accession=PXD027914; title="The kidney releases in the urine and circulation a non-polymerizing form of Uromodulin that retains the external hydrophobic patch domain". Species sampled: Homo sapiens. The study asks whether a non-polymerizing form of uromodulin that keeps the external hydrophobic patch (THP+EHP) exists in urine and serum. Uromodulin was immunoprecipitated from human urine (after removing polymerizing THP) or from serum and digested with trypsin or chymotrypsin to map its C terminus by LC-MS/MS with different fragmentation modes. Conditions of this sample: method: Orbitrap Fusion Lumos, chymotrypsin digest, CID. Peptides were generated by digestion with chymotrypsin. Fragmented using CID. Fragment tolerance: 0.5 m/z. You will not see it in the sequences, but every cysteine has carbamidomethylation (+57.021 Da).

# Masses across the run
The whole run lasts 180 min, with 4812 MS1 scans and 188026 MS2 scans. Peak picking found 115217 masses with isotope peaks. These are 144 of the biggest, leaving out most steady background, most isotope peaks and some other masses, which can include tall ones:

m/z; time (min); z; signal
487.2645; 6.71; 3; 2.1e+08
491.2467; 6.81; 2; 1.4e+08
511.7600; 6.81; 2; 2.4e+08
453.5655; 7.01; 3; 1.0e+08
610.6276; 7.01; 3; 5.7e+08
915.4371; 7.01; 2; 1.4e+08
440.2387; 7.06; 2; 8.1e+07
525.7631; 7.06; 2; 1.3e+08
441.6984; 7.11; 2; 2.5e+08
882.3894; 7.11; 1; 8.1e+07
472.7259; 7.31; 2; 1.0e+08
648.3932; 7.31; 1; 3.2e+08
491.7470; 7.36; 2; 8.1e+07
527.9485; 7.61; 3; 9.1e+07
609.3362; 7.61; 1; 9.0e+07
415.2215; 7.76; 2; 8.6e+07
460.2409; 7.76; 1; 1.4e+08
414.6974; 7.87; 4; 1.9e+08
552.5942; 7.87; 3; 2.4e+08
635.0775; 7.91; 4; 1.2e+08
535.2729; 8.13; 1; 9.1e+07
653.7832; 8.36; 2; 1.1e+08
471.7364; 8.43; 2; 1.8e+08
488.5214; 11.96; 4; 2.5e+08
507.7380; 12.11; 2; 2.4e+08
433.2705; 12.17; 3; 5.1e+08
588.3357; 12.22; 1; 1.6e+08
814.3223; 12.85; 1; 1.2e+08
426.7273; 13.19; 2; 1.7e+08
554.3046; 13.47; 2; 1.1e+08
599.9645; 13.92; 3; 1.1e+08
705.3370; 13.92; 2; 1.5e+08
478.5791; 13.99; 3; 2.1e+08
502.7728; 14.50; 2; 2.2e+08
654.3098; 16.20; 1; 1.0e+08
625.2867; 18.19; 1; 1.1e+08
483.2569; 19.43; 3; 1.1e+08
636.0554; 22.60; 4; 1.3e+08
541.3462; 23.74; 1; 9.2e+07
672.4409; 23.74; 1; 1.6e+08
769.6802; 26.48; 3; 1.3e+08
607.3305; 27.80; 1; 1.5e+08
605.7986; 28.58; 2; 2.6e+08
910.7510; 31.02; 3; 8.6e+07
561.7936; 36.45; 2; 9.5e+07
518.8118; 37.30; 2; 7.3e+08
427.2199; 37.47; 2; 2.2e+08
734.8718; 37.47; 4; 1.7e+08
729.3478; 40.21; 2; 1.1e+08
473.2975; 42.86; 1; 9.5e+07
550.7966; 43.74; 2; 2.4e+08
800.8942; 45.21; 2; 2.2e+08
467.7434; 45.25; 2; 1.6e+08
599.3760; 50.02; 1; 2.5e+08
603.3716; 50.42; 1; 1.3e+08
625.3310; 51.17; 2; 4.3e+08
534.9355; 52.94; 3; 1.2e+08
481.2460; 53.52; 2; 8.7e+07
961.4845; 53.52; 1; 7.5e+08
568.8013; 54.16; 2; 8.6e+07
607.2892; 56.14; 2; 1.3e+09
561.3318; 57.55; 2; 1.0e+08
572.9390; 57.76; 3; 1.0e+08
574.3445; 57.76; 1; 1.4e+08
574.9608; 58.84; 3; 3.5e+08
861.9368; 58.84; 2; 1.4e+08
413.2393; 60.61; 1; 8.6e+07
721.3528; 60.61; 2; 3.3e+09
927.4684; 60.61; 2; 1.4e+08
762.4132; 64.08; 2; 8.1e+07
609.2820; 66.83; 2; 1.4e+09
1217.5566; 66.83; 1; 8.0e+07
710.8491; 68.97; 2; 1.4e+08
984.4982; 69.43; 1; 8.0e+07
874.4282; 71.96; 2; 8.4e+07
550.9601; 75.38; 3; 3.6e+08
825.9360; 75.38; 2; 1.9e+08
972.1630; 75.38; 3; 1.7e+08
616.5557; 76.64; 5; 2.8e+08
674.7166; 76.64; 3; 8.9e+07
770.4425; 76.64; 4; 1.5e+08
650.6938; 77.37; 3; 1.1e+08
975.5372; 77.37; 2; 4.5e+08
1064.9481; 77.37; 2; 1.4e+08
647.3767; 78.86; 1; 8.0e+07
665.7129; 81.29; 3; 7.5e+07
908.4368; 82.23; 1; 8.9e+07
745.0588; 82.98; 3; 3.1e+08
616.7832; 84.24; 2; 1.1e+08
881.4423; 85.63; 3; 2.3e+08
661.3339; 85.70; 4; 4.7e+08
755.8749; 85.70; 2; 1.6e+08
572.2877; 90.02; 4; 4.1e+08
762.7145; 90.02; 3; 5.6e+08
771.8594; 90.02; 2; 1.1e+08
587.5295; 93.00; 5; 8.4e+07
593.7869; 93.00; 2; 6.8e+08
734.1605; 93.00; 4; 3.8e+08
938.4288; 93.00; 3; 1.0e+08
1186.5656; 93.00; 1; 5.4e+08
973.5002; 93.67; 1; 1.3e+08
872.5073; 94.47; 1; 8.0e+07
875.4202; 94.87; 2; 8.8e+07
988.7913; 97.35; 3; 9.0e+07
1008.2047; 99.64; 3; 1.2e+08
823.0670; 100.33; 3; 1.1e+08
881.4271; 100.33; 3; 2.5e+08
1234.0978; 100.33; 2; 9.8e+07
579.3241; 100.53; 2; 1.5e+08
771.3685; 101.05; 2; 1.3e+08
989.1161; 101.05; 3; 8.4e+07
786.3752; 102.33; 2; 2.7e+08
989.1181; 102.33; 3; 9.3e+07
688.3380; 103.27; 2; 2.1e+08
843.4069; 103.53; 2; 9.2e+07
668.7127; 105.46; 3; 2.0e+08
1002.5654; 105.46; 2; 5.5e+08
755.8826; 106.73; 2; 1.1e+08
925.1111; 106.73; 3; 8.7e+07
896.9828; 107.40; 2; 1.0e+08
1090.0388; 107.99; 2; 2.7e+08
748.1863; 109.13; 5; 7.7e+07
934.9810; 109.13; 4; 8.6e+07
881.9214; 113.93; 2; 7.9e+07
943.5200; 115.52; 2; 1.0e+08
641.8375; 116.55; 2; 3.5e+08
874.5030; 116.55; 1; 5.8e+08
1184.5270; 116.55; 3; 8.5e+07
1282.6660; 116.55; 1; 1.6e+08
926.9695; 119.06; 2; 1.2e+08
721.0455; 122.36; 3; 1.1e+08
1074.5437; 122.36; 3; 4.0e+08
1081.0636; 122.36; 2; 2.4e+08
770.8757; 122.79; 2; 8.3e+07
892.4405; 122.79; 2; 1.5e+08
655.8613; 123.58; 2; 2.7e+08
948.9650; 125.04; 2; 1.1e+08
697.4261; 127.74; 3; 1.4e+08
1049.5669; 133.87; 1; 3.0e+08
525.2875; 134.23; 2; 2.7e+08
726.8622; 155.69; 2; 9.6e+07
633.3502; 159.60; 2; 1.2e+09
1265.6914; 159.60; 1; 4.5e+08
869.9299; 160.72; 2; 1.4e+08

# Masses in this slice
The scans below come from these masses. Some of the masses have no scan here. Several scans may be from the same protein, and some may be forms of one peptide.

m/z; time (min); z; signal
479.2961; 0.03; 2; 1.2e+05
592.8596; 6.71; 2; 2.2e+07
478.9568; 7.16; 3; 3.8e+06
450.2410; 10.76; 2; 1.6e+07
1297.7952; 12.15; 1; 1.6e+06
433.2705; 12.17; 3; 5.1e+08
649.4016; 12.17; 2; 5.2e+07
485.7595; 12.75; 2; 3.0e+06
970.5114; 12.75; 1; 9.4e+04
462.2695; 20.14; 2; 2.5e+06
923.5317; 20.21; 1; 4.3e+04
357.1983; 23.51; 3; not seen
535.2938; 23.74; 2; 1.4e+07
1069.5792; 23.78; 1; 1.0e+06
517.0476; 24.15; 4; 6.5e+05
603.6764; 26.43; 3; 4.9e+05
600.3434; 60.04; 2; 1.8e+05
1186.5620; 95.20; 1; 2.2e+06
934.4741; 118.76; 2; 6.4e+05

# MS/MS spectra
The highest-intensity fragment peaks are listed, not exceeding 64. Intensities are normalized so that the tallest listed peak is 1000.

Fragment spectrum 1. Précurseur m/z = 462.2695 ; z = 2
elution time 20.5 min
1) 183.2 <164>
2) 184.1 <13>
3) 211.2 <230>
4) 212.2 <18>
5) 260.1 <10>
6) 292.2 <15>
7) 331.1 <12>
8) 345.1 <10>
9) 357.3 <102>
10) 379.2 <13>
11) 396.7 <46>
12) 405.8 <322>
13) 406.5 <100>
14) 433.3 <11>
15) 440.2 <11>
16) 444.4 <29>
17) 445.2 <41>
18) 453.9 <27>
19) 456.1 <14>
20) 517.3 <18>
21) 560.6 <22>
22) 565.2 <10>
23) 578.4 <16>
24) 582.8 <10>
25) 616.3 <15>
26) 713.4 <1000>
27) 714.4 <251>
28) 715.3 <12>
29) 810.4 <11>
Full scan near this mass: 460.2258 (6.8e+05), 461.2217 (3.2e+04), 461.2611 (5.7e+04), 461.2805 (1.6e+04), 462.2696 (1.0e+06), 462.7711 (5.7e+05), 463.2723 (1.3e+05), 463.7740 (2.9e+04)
Assignments: 260.1: y2+, 713.4: y6+, 357.3: y6++, 405.8: y7++, 211.2: b2+, 379.2: b4+, 183.2: a2+, 714.4: y6+ isotope
Best hit: LPPAREQL 0.99
Protein: Immunoglobulin heavy constant mu (IGHM, P01871) (or a close relative)

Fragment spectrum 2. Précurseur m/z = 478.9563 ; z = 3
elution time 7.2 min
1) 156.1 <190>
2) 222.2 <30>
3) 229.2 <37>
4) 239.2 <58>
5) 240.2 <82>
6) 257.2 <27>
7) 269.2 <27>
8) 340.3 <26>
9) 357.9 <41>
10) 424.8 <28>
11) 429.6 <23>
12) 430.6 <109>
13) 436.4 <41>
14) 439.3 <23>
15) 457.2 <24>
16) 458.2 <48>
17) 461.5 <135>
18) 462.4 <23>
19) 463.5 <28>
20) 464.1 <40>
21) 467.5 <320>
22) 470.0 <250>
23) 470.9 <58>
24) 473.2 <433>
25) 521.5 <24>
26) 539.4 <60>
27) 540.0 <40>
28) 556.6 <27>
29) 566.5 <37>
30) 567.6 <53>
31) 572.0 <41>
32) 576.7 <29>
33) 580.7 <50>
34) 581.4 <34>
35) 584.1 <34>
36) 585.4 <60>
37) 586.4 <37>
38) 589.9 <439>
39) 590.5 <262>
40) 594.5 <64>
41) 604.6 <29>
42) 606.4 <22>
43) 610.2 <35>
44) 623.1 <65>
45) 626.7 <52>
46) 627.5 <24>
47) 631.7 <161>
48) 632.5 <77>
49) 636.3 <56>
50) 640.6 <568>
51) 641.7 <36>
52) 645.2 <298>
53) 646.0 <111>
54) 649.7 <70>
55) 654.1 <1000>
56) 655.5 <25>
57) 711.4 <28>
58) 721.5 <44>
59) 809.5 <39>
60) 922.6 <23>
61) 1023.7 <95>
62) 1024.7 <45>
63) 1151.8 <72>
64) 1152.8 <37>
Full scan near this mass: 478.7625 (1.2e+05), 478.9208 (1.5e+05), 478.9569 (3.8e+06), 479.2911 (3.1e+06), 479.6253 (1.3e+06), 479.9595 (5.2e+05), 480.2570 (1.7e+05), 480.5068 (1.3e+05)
Assignments: 156.1: y1+, 269.2: y2+, 721.5: y7+, 589.9: y11++, 654.1: y12++, 257.2: b2+, 470.0: b8++, 584.1: b11++, 640.6: b12++, 240.2: b2-NH3+, 461.5: b8-H2O++, 229.2: a2+, 631.7: b12-H2O++ or b12-NH3++, 645.2: y12-H2O++ or y12-NH3++, 473.2: precursor-H2O+++
Best hit: KQTISRPKGVALH 0.99
Protein: Immunoglobulin heavy constant mu (IGHM, P01871) (or a close relative)

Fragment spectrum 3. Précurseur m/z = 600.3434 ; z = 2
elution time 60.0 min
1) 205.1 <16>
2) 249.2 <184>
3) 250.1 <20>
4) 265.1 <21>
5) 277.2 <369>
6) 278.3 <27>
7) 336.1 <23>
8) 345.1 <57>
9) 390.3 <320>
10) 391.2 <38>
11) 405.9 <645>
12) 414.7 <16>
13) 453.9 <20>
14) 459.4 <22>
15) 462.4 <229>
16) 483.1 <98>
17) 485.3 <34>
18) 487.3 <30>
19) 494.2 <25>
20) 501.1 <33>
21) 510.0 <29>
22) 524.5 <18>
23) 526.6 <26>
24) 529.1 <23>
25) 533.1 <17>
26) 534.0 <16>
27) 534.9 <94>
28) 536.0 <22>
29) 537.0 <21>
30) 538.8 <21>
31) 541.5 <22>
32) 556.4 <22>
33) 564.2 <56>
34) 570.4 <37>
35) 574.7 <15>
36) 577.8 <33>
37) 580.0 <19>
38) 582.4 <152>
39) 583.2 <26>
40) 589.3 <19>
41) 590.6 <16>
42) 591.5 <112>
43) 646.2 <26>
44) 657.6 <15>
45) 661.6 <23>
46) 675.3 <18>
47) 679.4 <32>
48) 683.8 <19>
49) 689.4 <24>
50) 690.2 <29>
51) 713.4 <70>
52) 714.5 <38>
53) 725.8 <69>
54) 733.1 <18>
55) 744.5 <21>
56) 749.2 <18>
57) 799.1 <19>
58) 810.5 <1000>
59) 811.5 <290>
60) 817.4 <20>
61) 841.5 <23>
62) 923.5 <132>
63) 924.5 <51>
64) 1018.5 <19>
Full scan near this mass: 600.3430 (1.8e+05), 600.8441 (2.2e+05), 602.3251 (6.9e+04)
Relative to scan 1, the neutral mass is about 276.15 Da heavier. Shared peaks include that scan's y6+ and y7++. Moved by the same mass: scan 1's b2+ to 487.3 (b4+ here).
Assignments: 713.4: y6+, 810.5: y7+, 405.9: y7++, 923.5: y8+, 462.4: y8++, 277.2: b2+, 390.3: b3+, 487.3: b4+, 534.9: b9++, 249.2: a2+, 459.4: a4+, 556.4: a5+, 591.5: precursor-H2O++, 391.2: b3+ isotope, 714.5: y6+ isotope, 924.5: y8+ isotope
Best hit: YLLPPAREQL 0.99
Protein: Immunoglobulin heavy constant mu (IGHM, P01871) (or a close relative)

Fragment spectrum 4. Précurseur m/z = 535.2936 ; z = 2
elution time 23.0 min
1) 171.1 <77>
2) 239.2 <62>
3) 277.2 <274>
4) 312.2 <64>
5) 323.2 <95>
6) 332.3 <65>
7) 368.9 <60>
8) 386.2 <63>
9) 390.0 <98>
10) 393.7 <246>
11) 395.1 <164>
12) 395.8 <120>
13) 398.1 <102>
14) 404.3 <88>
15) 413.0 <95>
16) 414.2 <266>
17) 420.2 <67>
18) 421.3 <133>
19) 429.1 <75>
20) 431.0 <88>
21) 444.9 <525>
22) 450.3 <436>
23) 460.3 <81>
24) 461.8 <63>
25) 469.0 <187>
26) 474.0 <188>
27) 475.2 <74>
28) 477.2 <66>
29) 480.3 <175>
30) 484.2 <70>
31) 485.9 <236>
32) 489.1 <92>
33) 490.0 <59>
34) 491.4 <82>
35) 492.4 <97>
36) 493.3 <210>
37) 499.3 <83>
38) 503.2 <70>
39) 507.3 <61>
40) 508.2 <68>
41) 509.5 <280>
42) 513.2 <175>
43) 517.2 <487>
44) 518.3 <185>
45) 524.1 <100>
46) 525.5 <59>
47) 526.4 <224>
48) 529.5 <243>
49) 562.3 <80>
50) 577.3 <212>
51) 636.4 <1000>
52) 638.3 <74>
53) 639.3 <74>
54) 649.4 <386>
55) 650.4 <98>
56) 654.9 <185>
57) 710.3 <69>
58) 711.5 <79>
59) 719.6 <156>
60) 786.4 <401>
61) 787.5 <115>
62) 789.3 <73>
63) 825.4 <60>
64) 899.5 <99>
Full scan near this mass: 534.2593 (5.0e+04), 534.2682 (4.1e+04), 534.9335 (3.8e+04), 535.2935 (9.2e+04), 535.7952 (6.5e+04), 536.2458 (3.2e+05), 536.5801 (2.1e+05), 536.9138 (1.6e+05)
Assignments: 493.3: y4+, 649.4: y5+, 786.4: y6+, 899.5: y7+, 450.3: y7++, 485.9: y8++, 171.1: b2+, 421.3: b4+, 577.3: b5+, 789.3: b7+, 444.9: b8++, 475.2: y4-H2O+, 526.4: precursor-H2O++, 650.4: y5+ isotope, 787.5: y6+ isotope
Best hit: VALHRPDVY 0.99
Protein: Immunoglobulin heavy constant mu (IGHM, P01871) (or a close relative)

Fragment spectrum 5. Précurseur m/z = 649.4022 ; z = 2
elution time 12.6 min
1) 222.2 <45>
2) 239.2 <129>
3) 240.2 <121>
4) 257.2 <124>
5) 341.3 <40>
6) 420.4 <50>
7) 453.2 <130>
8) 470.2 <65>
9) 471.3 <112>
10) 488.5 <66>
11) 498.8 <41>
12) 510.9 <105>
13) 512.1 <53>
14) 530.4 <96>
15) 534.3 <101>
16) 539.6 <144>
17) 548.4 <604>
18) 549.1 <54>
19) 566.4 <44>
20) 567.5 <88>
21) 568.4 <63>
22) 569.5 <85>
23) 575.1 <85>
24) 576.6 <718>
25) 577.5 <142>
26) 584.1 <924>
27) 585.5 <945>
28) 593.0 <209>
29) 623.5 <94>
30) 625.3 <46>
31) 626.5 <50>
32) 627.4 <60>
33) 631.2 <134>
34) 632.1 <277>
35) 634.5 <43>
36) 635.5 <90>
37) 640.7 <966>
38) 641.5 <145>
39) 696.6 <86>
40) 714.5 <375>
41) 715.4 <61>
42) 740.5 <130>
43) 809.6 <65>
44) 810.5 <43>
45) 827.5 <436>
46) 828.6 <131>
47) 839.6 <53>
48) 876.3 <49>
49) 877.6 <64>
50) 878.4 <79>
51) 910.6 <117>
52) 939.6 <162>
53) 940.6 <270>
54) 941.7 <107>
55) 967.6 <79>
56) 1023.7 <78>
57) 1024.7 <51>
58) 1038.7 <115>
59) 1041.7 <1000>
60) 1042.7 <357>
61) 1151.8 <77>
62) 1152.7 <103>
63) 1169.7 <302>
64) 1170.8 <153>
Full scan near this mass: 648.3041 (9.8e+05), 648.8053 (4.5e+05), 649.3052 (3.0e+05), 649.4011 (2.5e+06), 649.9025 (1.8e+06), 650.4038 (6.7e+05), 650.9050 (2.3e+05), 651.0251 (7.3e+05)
Against scan 2, this peptide measures about 137.06 Da lighter. Recurring here: scan 2's b2+ and b11++. Moved by the same mass, divided by the ion's charge: that scan's y12++ to 585.5 (y11++ here).
Assignments: 740.5: y7+, 827.5: y8+, 940.6: y9+, 1041.7: y10+, 1169.7: y11+, 585.5: y11++, 257.2: b2+, 471.3: b4+, 714.5: b6+, 939.6: b8+, 498.8: b9++, 548.4: b10++, 584.1: b11++, 566.4: y6-H2O+, 809.6: y8-H2O+, 1023.7: y10-H2O+, 1151.8: y11-H2O+, 1152.7: y11-NH3+, 239.2: b2-H2O+, 453.2: b4-H2O+, 530.4: a5+, 640.7: precursor-H2O++, 715.4: b6+ isotope, 828.6: y8+ isotope, 941.7: y9+ isotope, 1042.7: y10+ isotope, 1170.8: y11+ isotope
Best hit: KQTISRPKGVAL 0.99
Protein: Immunoglobulin heavy constant mu (IGHM, P01871) (or a close relative)

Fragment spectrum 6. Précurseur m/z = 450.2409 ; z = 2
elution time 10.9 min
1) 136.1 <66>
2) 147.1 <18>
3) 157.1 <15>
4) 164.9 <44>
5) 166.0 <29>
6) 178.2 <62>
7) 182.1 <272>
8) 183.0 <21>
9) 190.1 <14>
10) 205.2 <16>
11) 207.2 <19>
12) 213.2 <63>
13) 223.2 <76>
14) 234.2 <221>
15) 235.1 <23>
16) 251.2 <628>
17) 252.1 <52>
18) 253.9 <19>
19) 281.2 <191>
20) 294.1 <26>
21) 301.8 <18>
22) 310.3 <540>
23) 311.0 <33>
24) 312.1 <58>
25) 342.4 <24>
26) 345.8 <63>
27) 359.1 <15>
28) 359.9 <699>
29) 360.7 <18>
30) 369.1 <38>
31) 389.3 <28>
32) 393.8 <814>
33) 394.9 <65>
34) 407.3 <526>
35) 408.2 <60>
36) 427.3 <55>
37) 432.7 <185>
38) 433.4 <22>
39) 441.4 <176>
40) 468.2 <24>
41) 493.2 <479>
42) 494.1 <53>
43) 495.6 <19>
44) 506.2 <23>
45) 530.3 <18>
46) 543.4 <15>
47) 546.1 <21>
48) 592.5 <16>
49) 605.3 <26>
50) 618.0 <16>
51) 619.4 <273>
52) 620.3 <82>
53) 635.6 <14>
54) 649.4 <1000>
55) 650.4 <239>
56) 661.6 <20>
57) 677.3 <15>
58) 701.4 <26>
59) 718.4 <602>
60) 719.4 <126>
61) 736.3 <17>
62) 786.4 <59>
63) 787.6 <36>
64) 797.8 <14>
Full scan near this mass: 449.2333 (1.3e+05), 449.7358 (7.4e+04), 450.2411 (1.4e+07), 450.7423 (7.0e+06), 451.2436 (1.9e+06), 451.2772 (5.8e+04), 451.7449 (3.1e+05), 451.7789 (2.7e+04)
Relative to scan 4, this peptide measures about 170.11 Da lighter. Shared peaks include scan 4's y4+, y5+ and y6+. Moved by the same mass, divided by the ion's charge: that scan's b4+ to 251.2 (b2+ here), b5+ to 407.3 (b3+ here), b7+ to 619.4 (b5+ here), b8++ to 359.9 (b6++ here).
Assignments: 182.1: y1+, 281.2: y2+, 493.2: y4+, 649.4: y5+, 786.4: y6+, 393.8: y6++, 251.2: b2+, 407.3: b3+, 619.4: b5+, 310.3: b5++, 718.4: b6+, 359.9: b6++, 234.2: b2-NH3+, 389.3: b3-H2O+, 701.4: b6-NH3+, 223.2: a2+, 441.4: precursor-H2O++, 136.1: immonium Y, 408.2: b3+ isotope, 494.1: y4+ isotope, 620.3: b5+ isotope, 650.4: y5+ isotope, 719.4: b6+ isotope, 787.6: y6+ isotope
Best hit: LHRPDVY 0.99
Protein: Immunoglobulin heavy constant mu (IGHM, P01871) (or a close relative)

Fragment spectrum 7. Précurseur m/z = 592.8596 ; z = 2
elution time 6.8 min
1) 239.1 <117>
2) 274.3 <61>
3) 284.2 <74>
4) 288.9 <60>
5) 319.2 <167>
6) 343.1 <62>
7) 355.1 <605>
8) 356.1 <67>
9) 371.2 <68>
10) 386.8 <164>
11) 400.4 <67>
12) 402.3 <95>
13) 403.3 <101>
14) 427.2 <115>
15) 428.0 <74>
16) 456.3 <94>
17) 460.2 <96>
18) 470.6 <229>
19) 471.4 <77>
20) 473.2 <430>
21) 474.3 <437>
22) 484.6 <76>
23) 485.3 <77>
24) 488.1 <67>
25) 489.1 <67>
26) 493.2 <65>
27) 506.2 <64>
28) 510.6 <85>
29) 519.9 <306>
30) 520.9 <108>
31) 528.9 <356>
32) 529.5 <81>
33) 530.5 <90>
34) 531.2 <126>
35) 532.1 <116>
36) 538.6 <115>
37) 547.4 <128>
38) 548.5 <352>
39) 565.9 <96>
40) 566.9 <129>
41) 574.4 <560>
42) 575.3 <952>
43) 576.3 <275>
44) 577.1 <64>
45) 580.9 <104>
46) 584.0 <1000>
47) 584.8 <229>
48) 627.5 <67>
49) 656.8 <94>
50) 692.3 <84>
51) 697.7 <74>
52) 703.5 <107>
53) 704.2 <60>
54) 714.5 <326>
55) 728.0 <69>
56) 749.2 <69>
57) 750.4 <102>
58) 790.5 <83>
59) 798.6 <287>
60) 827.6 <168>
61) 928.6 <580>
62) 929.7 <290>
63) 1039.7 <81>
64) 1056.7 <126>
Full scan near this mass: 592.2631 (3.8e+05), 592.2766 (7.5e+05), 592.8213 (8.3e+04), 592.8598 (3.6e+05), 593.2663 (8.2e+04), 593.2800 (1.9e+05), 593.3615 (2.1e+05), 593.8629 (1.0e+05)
Against scan 5, the neutral mass is about 113.09 Da lighter. Shared peaks include that scan's b10++. Shifted by that mass: that scan's y7+ to 627.5 (y6+ here), y8+ to 714.5 (y7+ here), y9+ to 827.6 (y8+ here), y10+ to 928.6 (y9+ here), y11+ to 1056.7 (y10+ here).
Assignments: 627.5: y6+, 714.5: y7+, 827.6: y8+, 928.6: y9+, 1056.7: y10+, 528.9: y10++, 548.5: b10++, 1039.7: y10-NH3+, 239.1: b2-H2O+, 584.0: precursor-H2O++, 929.7: y9+ isotope
Best hit: KQTISRPKGVA 0.99
Protein: Immunoglobulin heavy constant mu (IGHM, P01871) (or a close relative)

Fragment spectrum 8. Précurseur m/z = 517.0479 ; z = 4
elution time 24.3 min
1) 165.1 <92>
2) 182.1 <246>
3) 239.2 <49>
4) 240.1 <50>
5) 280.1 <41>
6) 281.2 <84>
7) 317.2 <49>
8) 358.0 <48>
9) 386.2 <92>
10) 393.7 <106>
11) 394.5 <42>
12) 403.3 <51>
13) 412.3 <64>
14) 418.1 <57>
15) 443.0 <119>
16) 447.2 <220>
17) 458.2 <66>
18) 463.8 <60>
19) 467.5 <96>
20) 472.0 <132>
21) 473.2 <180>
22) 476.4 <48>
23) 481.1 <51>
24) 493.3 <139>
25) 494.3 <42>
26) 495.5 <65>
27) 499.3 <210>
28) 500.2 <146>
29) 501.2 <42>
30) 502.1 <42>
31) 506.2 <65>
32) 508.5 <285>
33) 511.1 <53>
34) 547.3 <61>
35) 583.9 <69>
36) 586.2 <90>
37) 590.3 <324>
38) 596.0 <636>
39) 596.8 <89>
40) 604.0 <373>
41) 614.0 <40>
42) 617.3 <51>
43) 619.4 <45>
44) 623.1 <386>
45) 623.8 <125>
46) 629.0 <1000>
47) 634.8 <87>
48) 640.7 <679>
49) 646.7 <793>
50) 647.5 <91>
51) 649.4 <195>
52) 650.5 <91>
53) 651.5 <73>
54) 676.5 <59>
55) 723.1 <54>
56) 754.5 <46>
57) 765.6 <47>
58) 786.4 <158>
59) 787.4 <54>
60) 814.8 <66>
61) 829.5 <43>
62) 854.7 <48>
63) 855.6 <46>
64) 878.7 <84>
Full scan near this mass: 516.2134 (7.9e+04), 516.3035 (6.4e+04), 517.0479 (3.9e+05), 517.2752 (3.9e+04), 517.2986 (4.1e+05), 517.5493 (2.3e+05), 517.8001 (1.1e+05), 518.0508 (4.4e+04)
Against scan 2, the neutral mass is about 630.32 Da heavier. Shared peaks include scan 2's b11++ and b12++. Moved by the same mass: that scan's y1+ to 786.4 (y6+ here).
Assignments: 182.1: y1+, 281.2: y2+, 493.3: y4+, 649.4: y5+, 786.4: y6+, 393.7: y6++, 676.5: y12++, 754.5: y13++, 854.7: y15++, 604.0: y16+++, 646.7: y17+++, 583.9: b11++, 640.7: b12++, 473.2: b13+++, 596.0: b16+++, 629.0: b17+++, 239.2: b2-H2O+, 240.1: b2-NH3+, 494.3: y4+ isotope, 650.5: y5+ isotope, 787.4: y6+ isotope
Best hit: KQTISRPKGVALHRPDVY 0.99
Protein: Immunoglobulin heavy constant mu (IGHM, P01871) (or a close relative)

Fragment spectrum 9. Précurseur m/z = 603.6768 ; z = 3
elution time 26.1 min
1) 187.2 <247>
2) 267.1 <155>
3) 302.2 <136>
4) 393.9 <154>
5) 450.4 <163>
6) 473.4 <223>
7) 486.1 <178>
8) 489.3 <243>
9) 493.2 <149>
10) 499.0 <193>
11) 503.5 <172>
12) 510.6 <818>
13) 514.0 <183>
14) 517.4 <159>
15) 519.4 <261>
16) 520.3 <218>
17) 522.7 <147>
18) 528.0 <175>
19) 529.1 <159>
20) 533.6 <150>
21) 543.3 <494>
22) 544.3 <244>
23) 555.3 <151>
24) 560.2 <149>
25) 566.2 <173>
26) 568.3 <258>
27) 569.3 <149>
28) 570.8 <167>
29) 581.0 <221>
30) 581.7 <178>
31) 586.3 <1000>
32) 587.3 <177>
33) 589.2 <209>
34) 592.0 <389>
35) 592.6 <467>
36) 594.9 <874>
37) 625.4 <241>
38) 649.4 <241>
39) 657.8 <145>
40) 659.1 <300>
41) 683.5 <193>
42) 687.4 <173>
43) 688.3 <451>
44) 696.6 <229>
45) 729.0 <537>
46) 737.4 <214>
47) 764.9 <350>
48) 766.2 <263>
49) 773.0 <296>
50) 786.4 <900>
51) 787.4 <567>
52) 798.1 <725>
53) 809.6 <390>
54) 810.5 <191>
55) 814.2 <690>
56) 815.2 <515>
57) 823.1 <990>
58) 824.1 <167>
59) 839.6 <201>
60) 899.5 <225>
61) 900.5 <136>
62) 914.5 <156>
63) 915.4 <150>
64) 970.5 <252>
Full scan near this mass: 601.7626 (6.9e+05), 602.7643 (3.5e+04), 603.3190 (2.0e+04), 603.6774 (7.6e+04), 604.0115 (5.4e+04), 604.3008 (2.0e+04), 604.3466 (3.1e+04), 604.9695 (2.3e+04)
Against scan 8, the neutral mass is about 256.15 Da lighter. The peaks in common include that scan's y4+, y5+, y6+ and y6++. Shifted by that mass, divided by the ion's charge: scan 8's b16+++ to 510.6 (b14+++ here).
Assignments: 493.2: y4+, 649.4: y5+, 786.4: y6+, 393.9: y6++, 899.5: y7+, 450.4: y7++, 970.5: y8+, 486.1: y8++, 798.1: y14++, 302.2: b3+, 555.3: b5+, 683.5: b6+, 839.6: b8+, 581.0: b11++, 659.1: b12++, 764.9: b14++, 510.6: b14+++, 187.2: a2+, 503.5: b10-H2O++ or y13+++, 787.4: y6+ isotope, 900.5: y7+ isotope
Best hit: TISRPKGVALHRPDVY 0.99
Protein: Immunoglobulin heavy constant mu (IGHM, P01871) (or a close relative)

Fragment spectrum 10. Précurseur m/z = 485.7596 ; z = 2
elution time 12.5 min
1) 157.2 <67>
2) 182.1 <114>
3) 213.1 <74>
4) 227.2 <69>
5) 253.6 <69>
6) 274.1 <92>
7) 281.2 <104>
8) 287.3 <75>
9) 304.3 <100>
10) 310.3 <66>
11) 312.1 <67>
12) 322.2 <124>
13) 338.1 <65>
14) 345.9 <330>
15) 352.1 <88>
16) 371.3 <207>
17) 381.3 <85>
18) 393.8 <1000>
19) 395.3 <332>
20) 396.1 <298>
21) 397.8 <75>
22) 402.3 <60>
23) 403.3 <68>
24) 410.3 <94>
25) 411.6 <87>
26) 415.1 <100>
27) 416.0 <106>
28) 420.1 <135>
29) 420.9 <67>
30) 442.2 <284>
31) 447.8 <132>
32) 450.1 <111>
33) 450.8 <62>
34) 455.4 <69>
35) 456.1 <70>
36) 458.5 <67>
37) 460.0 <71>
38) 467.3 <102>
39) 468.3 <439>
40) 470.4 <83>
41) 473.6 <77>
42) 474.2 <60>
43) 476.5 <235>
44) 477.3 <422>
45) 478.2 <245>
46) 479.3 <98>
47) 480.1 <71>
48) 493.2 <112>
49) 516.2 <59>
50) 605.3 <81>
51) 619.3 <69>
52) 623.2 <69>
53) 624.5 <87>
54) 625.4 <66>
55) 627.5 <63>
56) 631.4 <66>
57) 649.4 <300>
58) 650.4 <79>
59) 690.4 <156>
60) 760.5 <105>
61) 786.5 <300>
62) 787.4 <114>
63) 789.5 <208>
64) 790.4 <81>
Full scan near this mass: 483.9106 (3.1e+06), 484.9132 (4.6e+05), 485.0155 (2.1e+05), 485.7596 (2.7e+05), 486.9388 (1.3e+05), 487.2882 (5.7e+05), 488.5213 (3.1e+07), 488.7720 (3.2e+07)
Against scan 6, this peptide measures about 71.04 Da heavier. Recurring here: scan 6's y1+, y2+, y4+, y5+, y6+ and y6++. Moved by the same mass, divided by the ion's charge: that scan's b2+ to 322.2 (b3+ here), b5+ to 690.4 (b6+ here), b5++ to 345.9 (b6++ here), b6+ to 789.5 (b7+ here), b6++ to 395.3 (b7++ here).
Assignments: 182.1: y1+, 281.2: y2+, 493.2: y4+, 649.4: y5+, 786.5: y6+, 393.8: y6++, 322.2: b3+, 690.4: b6+, 345.9: b6++, 789.5: b7+, 395.3: b7++, 631.4: y5-H2O+, 304.3: b3-H2O+, 157.2: a2+, 650.4: y5+ isotope, 787.4: y6+ isotope, 790.4: b7+ isotope
Best hit: ALHRPDVY 0.99
Protein: Immunoglobulin heavy constant mu (IGHM, P01871) (or a close relative)

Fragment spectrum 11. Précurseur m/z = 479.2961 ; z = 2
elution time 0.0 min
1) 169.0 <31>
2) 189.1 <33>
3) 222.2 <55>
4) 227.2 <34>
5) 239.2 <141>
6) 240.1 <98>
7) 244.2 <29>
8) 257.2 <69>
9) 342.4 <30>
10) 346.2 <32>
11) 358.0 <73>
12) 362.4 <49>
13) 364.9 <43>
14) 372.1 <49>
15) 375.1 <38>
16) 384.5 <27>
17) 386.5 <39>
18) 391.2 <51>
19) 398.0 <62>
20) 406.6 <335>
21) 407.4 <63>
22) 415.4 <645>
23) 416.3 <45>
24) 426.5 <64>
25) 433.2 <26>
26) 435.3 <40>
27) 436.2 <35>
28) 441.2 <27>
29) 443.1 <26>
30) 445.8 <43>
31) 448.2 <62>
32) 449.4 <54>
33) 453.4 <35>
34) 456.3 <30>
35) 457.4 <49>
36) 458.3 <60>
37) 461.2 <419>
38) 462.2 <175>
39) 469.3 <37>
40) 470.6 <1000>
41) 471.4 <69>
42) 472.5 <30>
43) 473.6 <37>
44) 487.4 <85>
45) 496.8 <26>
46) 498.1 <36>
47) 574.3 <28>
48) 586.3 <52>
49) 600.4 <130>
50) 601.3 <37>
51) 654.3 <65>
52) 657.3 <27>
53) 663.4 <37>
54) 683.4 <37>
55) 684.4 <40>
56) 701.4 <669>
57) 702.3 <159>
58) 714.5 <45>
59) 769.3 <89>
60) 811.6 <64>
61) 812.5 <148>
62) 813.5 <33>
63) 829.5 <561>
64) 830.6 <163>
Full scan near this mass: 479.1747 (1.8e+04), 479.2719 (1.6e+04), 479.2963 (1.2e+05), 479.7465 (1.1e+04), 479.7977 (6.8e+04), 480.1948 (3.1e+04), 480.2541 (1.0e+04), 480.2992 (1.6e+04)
Compared with scan 7, the neutral mass is about 227.13 Da lighter. Moved by the same mass, divided by the ion's charge: that scan's y7+ to 487.4 (y4+ here), y8+ to 600.4 (y5+ here), y9+ to 701.4 (y6+ here), y10+ to 829.5 (y7+ here), y10++ to 415.4 (y7++ here).
Assignments: 487.4: y4+, 600.4: y5+, 701.4: y6+, 829.5: y7+, 415.4: y7++, 257.2: b2+, 714.5: b6+, 469.3: y4-H2O+, 683.4: y6-H2O+, 684.4: y6-NH3+, 812.5: y7-NH3+, 239.2: b2-H2O+, 406.6: b7++ or y7-H2O++, 470.6: precursor-H2O++, 601.3: y5+ isotope, 702.3: y6+ isotope, 813.5: y7-NH3+ isotope, 830.6: y7+ isotope
Best hit: KQTISRPK 0.99
Protein: Immunoglobulin heavy constant mu (IGHM, P01871) (or a close relative)

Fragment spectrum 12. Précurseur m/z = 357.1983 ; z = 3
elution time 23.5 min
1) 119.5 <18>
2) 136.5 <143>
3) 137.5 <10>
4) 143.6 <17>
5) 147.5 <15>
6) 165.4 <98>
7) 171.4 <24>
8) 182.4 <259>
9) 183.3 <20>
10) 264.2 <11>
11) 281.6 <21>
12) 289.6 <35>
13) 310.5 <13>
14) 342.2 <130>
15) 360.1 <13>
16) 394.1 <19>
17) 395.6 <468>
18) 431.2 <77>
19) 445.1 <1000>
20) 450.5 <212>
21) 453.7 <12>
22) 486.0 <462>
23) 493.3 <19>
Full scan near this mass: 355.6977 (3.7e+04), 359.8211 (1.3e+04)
The same neutral mass as scan 4, at another charge and at about the same time. Shared peaks include scan 4's b2+, b8++, y7++ and y8++.
Assignments: 182.4: y1+, 450.5: y7++, 486.0: y8++, 171.4: b2+, 289.6: b5++, 395.6: b7++, 445.1: b8++, 136.5: immonium Y
Best hit: VALHRPDVY 0.99
Protein: Immunoglobulin heavy constant mu (IGHM, P01871) (or a close relative)

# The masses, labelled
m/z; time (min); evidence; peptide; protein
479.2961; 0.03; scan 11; KQTISRPK; IGHM (or a close relative)
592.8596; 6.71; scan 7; KQTISRPKGVA; IGHM (or a close relative)
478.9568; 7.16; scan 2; KQTISRPKGVALH; IGHM (or a close relative)
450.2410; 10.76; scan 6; LHRPDVY; IGHM (or a close relative)
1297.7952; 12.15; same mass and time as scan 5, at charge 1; KQTISRPKGVAL; IGHM (or a close relative)
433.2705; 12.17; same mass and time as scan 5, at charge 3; KQTISRPKGVAL; IGHM (or a close relative)
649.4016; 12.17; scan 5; KQTISRPKGVAL; IGHM (or a close relative)
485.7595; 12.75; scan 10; ALHRPDVY; IGHM (or a close relative)
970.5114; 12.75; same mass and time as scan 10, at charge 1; ALHRPDVY; IGHM (or a close relative)
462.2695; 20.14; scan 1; LPPAREQL; IGHM (or a close relative)
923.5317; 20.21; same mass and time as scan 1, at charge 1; LPPAREQL; IGHM (or a close relative)
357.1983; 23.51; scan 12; VALHRPDVY; IGHM (or a close relative)
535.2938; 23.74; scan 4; VALHRPDVY; IGHM (or a close relative)
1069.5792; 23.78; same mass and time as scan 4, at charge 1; VALHRPDVY; IGHM (or a close relative)
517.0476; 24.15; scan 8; KQTISRPKGVALHRPDVY; IGHM (or a close relative)
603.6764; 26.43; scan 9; TISRPKGVALHRPDVY; IGHM (or a close relative)
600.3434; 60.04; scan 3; YLLPPAREQL; IGHM (or a close relative)
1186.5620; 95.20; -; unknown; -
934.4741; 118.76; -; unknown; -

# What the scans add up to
- Scans 1, 2, 3, 4, 5, 6, 7, 8, 9, 10, 11 and 12: 11 peptides of Immunoglobulin heavy constant mu (IGHM, P01871). These scans cover residues 315-341 of its 474 residues. Each could also come from a close relative.